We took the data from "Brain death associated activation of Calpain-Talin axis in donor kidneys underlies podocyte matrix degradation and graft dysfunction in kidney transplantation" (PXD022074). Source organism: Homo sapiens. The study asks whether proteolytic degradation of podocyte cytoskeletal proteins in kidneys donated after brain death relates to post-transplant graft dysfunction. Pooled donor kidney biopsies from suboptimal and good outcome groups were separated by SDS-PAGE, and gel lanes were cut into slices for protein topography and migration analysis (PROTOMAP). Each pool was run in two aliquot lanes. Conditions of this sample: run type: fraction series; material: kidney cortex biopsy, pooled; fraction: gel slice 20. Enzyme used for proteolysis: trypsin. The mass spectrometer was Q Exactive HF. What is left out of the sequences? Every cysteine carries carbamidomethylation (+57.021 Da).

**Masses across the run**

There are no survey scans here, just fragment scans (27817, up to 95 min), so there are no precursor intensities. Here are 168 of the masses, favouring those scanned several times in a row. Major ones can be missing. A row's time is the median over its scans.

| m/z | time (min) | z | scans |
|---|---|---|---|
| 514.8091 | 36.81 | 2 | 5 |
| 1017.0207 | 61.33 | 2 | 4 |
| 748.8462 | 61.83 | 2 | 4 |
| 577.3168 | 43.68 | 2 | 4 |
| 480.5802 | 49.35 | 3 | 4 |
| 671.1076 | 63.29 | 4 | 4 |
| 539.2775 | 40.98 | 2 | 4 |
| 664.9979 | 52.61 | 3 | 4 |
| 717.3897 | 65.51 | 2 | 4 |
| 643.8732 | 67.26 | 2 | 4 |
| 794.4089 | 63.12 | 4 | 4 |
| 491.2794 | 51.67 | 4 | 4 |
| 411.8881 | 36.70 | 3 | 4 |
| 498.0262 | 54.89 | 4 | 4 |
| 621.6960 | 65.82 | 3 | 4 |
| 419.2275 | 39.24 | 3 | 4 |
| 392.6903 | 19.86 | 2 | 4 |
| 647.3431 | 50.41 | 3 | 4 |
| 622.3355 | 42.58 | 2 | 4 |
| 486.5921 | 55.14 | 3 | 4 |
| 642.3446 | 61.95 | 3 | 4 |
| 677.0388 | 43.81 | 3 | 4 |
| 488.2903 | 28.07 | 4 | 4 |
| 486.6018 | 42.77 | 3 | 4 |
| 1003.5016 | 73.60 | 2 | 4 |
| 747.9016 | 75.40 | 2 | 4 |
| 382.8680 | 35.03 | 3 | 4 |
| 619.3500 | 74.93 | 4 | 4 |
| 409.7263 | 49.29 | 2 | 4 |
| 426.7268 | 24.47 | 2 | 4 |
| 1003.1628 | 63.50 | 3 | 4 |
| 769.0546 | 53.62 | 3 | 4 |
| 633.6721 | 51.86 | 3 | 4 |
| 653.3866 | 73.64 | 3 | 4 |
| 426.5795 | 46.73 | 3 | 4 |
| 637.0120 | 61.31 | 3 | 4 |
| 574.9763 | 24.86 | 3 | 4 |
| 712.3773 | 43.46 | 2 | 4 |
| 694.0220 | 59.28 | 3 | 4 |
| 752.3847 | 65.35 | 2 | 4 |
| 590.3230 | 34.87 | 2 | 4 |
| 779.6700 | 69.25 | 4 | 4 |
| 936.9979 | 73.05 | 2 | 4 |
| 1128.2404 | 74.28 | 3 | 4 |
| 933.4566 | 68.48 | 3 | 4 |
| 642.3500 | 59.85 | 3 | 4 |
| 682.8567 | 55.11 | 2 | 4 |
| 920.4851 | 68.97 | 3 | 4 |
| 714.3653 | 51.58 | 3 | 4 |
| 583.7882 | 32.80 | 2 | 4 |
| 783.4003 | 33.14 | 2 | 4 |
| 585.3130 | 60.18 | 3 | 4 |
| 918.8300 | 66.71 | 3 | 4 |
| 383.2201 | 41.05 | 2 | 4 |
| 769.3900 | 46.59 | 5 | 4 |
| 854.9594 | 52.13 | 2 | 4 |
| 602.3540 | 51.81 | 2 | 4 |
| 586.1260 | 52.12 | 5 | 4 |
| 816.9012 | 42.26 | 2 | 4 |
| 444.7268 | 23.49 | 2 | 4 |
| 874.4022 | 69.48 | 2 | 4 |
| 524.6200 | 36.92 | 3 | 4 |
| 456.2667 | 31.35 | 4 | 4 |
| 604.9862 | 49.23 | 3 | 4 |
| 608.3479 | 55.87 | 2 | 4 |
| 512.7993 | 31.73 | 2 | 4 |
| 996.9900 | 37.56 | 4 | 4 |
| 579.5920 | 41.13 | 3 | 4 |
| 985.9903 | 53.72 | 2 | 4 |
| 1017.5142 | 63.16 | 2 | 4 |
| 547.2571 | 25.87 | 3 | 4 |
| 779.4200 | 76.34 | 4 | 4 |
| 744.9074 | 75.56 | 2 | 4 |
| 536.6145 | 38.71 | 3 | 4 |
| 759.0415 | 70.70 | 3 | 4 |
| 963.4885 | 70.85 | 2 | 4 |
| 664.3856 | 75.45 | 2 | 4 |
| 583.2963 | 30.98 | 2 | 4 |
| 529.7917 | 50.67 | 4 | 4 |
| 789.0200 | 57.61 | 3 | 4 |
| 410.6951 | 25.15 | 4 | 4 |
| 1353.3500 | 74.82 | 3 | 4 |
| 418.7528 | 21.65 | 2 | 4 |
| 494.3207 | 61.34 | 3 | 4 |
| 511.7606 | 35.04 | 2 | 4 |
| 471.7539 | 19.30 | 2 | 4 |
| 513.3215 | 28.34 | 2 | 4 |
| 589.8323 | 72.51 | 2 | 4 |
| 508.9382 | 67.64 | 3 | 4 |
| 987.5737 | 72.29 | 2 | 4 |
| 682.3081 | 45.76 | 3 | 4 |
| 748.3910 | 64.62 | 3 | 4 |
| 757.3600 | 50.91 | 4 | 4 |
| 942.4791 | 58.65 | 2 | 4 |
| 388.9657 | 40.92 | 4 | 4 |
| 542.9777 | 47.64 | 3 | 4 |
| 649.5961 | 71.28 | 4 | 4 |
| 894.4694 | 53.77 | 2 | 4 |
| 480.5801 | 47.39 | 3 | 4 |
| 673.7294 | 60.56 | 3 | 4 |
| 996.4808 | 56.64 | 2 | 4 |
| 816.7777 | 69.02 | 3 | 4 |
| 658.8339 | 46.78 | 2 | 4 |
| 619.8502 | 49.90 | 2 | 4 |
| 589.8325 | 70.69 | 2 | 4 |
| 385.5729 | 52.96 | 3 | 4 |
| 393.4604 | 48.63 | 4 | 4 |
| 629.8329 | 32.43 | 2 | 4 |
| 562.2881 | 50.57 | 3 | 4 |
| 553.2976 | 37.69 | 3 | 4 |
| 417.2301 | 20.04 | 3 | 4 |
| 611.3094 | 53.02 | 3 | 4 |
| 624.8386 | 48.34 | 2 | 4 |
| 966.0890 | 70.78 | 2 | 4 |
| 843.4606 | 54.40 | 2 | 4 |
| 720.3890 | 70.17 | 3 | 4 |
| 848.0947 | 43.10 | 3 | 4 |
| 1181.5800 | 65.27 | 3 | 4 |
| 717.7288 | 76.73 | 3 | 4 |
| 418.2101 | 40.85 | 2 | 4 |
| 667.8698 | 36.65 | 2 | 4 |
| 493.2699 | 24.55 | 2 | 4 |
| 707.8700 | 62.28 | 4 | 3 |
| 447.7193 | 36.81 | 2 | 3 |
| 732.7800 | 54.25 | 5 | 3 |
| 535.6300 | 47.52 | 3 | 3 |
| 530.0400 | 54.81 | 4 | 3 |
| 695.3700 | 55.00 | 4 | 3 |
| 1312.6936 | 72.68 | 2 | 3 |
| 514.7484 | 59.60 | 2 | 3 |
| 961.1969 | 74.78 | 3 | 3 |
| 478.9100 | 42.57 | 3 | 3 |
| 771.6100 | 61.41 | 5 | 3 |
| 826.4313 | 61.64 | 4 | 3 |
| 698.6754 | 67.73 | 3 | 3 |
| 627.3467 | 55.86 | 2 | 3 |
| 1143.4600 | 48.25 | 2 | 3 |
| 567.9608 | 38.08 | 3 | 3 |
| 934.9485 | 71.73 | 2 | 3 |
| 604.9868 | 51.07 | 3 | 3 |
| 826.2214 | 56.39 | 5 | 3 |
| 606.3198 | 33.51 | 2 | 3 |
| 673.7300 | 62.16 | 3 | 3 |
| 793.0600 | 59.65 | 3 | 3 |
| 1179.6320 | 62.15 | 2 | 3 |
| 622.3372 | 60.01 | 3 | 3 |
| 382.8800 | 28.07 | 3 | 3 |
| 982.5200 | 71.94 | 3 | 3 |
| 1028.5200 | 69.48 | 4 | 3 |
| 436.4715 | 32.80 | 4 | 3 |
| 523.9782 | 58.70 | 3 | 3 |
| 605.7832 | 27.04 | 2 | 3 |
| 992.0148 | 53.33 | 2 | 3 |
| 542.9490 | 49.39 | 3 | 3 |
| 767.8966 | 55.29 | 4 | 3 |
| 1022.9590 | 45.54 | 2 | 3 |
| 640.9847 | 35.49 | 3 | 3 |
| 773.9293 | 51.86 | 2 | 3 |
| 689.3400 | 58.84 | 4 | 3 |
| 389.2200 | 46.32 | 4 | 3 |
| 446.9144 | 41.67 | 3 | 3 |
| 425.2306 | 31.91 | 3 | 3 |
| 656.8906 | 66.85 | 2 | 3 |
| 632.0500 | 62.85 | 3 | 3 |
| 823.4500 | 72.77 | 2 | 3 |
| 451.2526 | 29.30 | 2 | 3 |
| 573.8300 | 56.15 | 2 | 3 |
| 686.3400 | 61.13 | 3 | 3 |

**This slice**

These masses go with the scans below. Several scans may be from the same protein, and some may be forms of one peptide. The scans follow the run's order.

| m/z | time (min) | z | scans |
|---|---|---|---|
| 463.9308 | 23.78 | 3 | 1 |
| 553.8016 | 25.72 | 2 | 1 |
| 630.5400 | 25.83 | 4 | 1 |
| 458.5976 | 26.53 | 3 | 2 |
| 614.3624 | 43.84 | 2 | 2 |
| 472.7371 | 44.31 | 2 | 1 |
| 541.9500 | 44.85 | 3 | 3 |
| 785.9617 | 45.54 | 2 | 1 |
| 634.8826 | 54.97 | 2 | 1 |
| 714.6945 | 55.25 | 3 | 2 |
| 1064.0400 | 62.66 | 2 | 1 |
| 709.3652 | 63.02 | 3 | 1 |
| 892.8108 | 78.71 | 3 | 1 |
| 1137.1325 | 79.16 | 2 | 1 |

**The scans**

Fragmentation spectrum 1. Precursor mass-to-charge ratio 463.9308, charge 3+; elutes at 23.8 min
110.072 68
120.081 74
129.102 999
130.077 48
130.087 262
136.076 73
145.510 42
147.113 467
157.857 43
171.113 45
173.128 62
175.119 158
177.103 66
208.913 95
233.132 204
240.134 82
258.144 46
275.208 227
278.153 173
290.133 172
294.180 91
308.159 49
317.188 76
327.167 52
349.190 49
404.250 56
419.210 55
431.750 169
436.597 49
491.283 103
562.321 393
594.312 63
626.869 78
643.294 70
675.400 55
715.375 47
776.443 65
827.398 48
Explained peaks: 129.10 [y1-H2O+], 130.09 [y1-NH3+], 147.11 [y1+], 233.13 [a2+], 275.21 [y2+], 327.17 [int. PQT], 349.19 [b6-H2O++], 404.25 [y3+], 491.28 [y4+], 562.32 [y5+], 675.40 [y6+], 715.38 [b6+], 776.44 [y7+]
Peptide: M(ox)IKPQTLASEKK (confidence 99%)
Source protein: Peroxiredoxin-like 2A (PRXL2A, Q9BRX8)

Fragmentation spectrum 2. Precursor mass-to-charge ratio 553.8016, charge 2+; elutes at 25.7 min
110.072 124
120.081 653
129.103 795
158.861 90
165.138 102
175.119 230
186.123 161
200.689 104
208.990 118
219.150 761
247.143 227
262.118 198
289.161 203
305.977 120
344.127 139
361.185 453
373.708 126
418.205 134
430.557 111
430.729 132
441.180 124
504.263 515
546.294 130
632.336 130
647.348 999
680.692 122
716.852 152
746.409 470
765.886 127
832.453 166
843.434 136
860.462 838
Explained peaks: 120.08 [imm F], 175.12 [y1+], 219.15 [a2+], 247.14 [b2+], 262.12 [int. FN], 289.16 [y2+], 361.19 [b3+], 373.71 [y6++], 418.21 [y3+], 430.73 [y7++], 504.26 [y8++], 546.29 [y4+], 647.35 [y5+], 746.41 [y6+], 843.43 [y7-NH3+], 860.46 [y7+]
Peptide: VFNVTKENR (confidence 99%)
Source protein: Cancer-related nucleoside-triphosphatase (NTPCR, Q9BSD7)

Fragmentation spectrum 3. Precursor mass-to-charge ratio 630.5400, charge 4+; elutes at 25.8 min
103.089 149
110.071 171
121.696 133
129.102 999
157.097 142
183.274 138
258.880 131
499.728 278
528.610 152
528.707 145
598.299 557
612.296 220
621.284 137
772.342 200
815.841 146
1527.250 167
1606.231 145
Explained peaks: none
Peptide: not identified

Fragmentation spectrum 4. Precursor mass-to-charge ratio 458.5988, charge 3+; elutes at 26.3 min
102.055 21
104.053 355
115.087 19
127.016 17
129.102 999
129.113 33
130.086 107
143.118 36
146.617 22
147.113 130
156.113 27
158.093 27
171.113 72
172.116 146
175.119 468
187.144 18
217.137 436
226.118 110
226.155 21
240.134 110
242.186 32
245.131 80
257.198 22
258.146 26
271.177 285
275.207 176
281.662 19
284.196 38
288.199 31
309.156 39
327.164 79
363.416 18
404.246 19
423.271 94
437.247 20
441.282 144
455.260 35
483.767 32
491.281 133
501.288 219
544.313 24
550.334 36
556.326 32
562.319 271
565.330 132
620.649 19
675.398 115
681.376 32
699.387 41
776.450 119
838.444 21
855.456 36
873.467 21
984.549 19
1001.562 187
Relative to scan 1, the neutral mass is about 16.00 Da lighter. The peaks in common include scan 1's y1+, y2+, y3+, y4+, y5+, y6+ and y7+. Shifted by that mass: that scan's b6+ to 699.39.
Explained peaks: 102.06 [imm E], 104.05 [imm M], 129.10 [y1-H2O+], 130.09 [y1-NH3+], 147.11 [y1+], 217.14 [a2+], 226.12 [int. PQ], 226.16 [int. KP], 240.13 [int. EK-H2O], 242.19 [int. IK], 245.13 [b2+], 257.20 [y2-H2O+], 258.15 [int. EK], 275.21 [y2+], 281.66 [y5++], 309.16 [int. PQT-H2O], 327.16 [int. PQT], 404.25 [y3+], 455.26 [int. KPQT], 491.28 [y4+], 501.29 [y9++], 544.31 [y5-H2O+], 556.33 [y10-H2O++], 562.32 [y5+], 565.33 [y10++], 675.40 [y6+], 681.38 [b6-H2O+], 699.39 [b6+], 776.45 [y7+], 1001.56 [y9+]
Peptide: MIKPQTLASEKK (confidence 99%)
Source protein: Peroxiredoxin-like 2A (PRXL2A, Q9BRX8)

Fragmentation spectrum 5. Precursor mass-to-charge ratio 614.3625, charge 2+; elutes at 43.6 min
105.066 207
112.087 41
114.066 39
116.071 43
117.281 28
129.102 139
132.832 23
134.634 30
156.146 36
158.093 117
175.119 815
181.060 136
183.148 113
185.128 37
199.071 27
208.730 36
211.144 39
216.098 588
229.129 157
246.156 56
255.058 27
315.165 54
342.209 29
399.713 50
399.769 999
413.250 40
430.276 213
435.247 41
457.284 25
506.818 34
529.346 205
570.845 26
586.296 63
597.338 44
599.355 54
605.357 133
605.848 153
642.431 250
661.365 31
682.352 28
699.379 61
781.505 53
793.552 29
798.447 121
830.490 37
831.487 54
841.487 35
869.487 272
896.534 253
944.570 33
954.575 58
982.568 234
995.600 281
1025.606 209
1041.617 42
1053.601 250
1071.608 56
Explained peaks: 112.09 [imm R-NH3], 158.09 [y1-NH3+], 175.12 [y1+], 185.13 [int. AL], 199.07 [b2-NH3+], 216.10 [b2+], 229.13 [y2-NH3+], 246.16 [y2+], 315.17 [b3+], 342.21 [y3-NH3+], 399.77 [y7++], 413.25 [y4-NH3+], 430.28 [y4+], 435.25 [b8++], 457.28 [y8++], 506.82 [y9++], 529.35 [y5+], 570.85 [y10++], 586.30 [b5+], 605.36 [precursor-H2O++], 605.85 [precursor-NH3++], 642.43 [y6+], 682.35 [b6-NH3+], 699.38 [b6+], 781.51 [y7-NH3+], 798.45 [b7+], 841.49 [a8+], 869.49 [b8+], 896.53 [y8-NH3+], 954.58 [a9+], 982.57 [b9+], 995.60 [y9-NH3+], 1025.61 [a10+], 1053.60 [b10+]
Peptide: SQVDRLVALAR (confidence 99%)
Source protein: Isochorismatase domain-containing protein 2 (ISOC2, Q96AB3)

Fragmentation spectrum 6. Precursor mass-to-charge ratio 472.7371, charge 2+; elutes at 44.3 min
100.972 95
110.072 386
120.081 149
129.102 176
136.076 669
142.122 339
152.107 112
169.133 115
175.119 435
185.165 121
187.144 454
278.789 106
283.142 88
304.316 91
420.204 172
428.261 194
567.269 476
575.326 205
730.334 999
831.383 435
Explained peaks: 120.08 [imm F], 136.08 [imm Y], 175.12 [y1+], 187.14 [a2+], 420.20 [y3+], 567.27 [y4+], 730.33 [y5+], 831.38 [y6+]
Peptide: LTYFNMR (confidence 99%)
Source protein: Hematopoietic prostaglandin D synthase (HPGDS, O60760)

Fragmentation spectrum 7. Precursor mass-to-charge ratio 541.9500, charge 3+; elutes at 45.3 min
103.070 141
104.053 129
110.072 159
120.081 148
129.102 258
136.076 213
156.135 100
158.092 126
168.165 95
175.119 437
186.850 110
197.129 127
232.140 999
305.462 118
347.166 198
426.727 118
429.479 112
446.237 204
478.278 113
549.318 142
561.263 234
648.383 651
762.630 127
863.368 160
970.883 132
Explained peaks: 104.05 [imm M], 110.07 [imm H], 129.10 [a2+], 158.09 [y1-NH3+], 175.12 [y1+], 232.14 [y2+], 347.17 [y3+], 446.24 [y4+], 561.26 [y5+], 648.38 [b7+], 863.37 [y8+]
Peptide: VGHAVLAINGMDVN(deam)GR (confidence 90%)
Source protein: Trafficking protein particle complex subunit 4 (TRAPPC4, Q9Y296)

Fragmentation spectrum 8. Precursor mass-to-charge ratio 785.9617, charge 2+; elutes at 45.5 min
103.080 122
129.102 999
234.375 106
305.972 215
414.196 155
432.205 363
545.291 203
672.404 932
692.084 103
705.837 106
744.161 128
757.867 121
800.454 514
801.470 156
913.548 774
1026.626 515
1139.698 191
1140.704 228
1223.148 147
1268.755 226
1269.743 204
Explained peaks: 414.20 [b4-H2O+], 432.21 [b4+], 545.29 [b5+], 672.40 [y6+], 800.45 [y7+], 913.55 [y8+], 1026.63 [y9+], 1139.70 [y10+], 1140.70 [y10+ M+1], 1268.76 [y11+]
Peptide: SSKELLLQPVTISR (confidence 90%)
Source protein: Actin-related protein 2/3 complex subunit 4 (ARPC4, P59998)

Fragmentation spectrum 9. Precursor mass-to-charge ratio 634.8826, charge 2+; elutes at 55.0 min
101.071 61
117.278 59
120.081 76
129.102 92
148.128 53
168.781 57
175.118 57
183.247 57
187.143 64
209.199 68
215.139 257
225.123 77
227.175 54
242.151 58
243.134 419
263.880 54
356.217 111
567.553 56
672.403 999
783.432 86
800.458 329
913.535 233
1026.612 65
Compared with scan 8, this peptide measures about 302.16 Da lighter. The peaks in common include that scan's y6+, y7+, y8+ and y9+. Moved by the same mass: that scan's b5+ to 243.13 (b2+ here).
Explained peaks: 101.07 [imm Q], 175.12 [y1+], 215.14 [a2+], 225.12 [b2-H2O+], 227.18 [int. LL], 243.13 [b2+], 356.22 [b3+], 672.40 [y6+], 783.43 [y7-NH3+], 800.46 [y7+], 913.54 [y8+], 1026.61 [y9+]
Peptide: ELLLQPVTISR (confidence 99%)
Source protein: Actin-related protein 2/3 complex subunit 4 (ARPC4, P59998)

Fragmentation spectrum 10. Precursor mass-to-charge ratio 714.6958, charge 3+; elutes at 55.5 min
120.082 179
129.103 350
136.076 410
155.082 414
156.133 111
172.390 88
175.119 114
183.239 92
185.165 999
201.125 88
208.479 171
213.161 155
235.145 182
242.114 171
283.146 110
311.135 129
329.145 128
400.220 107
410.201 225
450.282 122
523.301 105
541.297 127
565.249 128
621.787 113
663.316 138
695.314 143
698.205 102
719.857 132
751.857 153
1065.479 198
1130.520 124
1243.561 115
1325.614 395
Explained peaks: 120.08 [imm F], 175.12 [y1+], 185.17 [a2+], 213.16 [b2+], 242.11 [int. PGS], 329.15 [int. PGSS], 450.28 [y3+], 541.30 [b6+], 565.25 [y8++], 621.79 [y9++], 663.32 [y10-CH4SO++], 695.31 [y10++], 719.86 [y11-CH4SO++], 751.86 [y11++], 1065.48 [y8-CH4SO+]
Peptide: VLPGSSVLFLCDM(ox)QEKFR (confidence 90%)
Source protein: Isochorismatase domain-containing protein 2 (ISOC2, Q96AB3)

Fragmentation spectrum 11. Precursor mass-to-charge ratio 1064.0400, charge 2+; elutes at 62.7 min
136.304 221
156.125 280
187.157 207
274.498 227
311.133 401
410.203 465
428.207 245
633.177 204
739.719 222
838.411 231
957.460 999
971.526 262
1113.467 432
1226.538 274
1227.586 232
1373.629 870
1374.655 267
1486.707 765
Explained peaks: 428.21 [int. PGSSV], 838.41 [y6+], 957.46 [y16++], 1113.47 [y8+], 1226.54 [y9+], 1373.63 [y10+], 1486.71 [y11+]
Peptide: VLPGSSVLFLCDMQEKFR selected as M+1 (confidence 90%)
Source protein: Isochorismatase domain-containing protein 2 (ISOC2, Q96AB3)

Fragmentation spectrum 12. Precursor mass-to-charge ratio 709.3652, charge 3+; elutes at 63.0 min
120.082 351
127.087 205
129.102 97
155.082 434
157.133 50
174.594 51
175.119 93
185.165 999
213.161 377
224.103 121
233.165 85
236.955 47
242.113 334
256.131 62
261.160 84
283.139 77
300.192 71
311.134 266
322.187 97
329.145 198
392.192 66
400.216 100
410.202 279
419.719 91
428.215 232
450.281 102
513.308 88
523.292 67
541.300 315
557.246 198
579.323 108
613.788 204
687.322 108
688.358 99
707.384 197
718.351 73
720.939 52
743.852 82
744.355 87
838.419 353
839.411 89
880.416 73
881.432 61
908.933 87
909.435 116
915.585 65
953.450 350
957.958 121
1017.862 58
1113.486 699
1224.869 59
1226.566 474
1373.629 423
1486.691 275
Against scan 10, this peptide measures about 15.99 Da lighter. Shared peaks include that scan's b2+, b6+, y1+ and y3+. Shifted by that mass, divided by the ion's charge: that scan's y8++ to 557.25, y9++ to 613.79, y10++ to 687.32, y11++ to 743.85.
Explained peaks: 120.08 [imm F], 127.09 [int. PG-CO], 155.08 [int. PG], 175.12 [y1+], 185.17 [a2+], 213.16 [b2+], 224.10 [int. PGS-H2O], 233.17 [int. LF-CO], 242.11 [int. PGS], 261.16 [int. LF], 300.19 [int. SVL], 322.19 [y2+], 329.15 [int. PGSS], 419.72 [y6++], 428.22 [int. PGSSV], 450.28 [y3+], 523.29 [b6-H2O+], 541.30 [b6+], 557.25 [y8++], 579.32 [y4+], 613.79 [y9++], 687.32 [y10++], 707.38 [y5+], 743.85 [y11++], 744.36 [y11++ M+1], 838.42 [y6+], 880.42 [y14++], 908.93 [y15++], 909.44 [y15++ M+1], 953.45 [y7+], 1113.49 [y8+], 1226.57 [y9+], 1373.63 [y10+], 1486.69 [y11+]
Peptide: VLPGSSVLFLCDMQEKFR (confidence 99%)
Source protein: Isochorismatase domain-containing protein 2 (ISOC2, Q96AB3)

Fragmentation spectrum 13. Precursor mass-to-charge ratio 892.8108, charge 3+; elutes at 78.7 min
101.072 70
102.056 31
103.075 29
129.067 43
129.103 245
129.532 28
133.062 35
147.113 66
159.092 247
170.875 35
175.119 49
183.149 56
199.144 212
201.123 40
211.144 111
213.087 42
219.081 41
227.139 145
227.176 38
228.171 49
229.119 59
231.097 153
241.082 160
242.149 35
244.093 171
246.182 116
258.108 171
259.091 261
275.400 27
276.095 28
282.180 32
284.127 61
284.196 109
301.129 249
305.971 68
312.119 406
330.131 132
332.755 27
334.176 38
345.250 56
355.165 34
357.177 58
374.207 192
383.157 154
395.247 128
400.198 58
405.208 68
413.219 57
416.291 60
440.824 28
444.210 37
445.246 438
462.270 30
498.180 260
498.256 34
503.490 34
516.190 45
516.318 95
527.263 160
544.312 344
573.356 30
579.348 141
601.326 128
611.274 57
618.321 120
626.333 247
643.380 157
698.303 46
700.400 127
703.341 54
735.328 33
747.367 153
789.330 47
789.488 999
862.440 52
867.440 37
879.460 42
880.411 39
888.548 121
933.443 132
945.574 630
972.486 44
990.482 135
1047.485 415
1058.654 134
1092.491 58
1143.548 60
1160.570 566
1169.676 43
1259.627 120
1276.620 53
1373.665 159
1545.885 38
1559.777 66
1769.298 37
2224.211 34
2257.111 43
Explained peaks: 101.07 [imm Q], 102.06 [a1+], 129.10 [y1-H2O+], 147.11 [y1+], 228.17 [y2-H2O+], 231.10 [a2+], 241.08 [b2-H2O+], 246.18 [y2+], 258.11 [int. AAD], 259.09 [b2+], 312.12 [b3-H2O+], 330.13 [b3+], 334.18 [int. YAV], 345.25 [y3+], 357.18 [int. LDQ], 374.21 [int. PLY], 383.16 [b4-H2O+], 395.25 [y7++], 416.29 [y4+], 445.25 [int. PLYA], 498.18 [b5-H2O+], 516.19 [b5+], 544.31 [int. PLYAV], 579.35 [y5+], 611.27 [b6-H2O+], 643.38 [int. PLYAVV], 698.30 [b7-H2O+], 789.49 [y7+], 888.55 [y8+], 945.57 [y9+], 1058.65 [y10+], 1169.68 [y11-NH3+], 1545.89 [y14+]
Peptide: EEAADLSSLKSMLDQLGVPLYAVVK (confidence 99%)
Source protein: Peroxiredoxin-like 2A (PRXL2A, Q9BRX8)

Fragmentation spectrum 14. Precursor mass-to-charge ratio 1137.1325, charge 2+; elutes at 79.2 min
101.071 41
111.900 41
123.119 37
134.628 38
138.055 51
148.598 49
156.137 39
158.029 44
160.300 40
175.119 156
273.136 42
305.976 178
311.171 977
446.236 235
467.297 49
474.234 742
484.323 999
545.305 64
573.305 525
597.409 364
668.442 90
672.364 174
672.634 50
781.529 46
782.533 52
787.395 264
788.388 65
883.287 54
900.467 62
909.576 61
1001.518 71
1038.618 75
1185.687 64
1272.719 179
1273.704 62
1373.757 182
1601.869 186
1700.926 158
Explained peaks: 101.07 [imm Q], 175.12 [y1+], 311.17 [b3+], 446.24 [a4+], 467.30 [y4-NH3+], 474.23 [b4+], 484.32 [y4+], 545.31 [a5+], 573.31 [b5+], 597.41 [y5+], 668.44 [y6+], 672.36 [b6+], 781.53 [y7+], 787.40 [b7+], 900.47 [b8+], 909.58 [y8+], 1001.52 [b9+], 1038.62 [y9+], 1185.69 [y10+], 1272.72 [y11+], 1373.76 [y12+], 1601.87 [y14+], 1700.93 [y15+]
Peptide: (+26)-VGQYVVDLTSFEQLALPVLR (confidence 90%)
Source protein: Cancer-related nucleoside-triphosphatase (NTPCR, Q9BSD7)

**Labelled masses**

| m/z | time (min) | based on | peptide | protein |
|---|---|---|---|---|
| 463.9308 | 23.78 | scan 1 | M(ox)IKPQTLASEKK | PRXL2A |
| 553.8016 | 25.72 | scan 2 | VFNVTKENR | NTPCR |
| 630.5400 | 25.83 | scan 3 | unknown | - |
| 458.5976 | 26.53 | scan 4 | MIKPQTLASEKK | PRXL2A |
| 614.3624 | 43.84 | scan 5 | SQVDRLVALAR | ISOC2 |
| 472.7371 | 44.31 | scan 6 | LTYFNMR | HPGDS |
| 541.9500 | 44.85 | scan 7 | VGHAVLAINGMDVN(deam)GR | TRAPPC4 |
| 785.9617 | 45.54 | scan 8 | SSKELLLQPVTISR | ARPC4 |
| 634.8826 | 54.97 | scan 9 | ELLLQPVTISR | ARPC4 |
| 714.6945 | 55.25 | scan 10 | VLPGSSVLFLCDM(ox)QEKFR | ISOC2 |
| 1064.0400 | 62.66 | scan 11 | VLPGSSVLFLCDMQEKFR selected as M+1 | ISOC2 |
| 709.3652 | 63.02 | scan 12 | VLPGSSVLFLCDMQEKFR | ISOC2 |
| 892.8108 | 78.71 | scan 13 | EEAADLSSLKSMLDQLGVPLYAVVK | PRXL2A |
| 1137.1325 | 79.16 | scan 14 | (+26)-VGQYVVDLTSFEQLALPVLR | NTPCR |

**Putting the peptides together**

- Scans 1, 4 and 13: 2 peptides of Peroxiredoxin-like 2A (PRXL2A, Q9BRX8). These scans cover residues 90-114 and 218-229 of its 229 residues.
- Scans 2 and 14: 2 peptides of Cancer-related nucleoside-triphosphatase (NTPCR, Q9BSD7). These scans cover residues 78-97 and 166-174 of its 190 residues.
- Scans 5, 10, 11 and 12: 2 peptides of Isochorismatase domain-containing protein 2 (ISOC2, Q96AB3). These scans cover residues 11-28 and 140-150 of its 205 residues.
- Scans 8 and 9: 2 peptides of Actin-related protein 2/3 complex subunit 4 (ARPC4, P59998). These scans cover residues 42-55 of its 168 residues.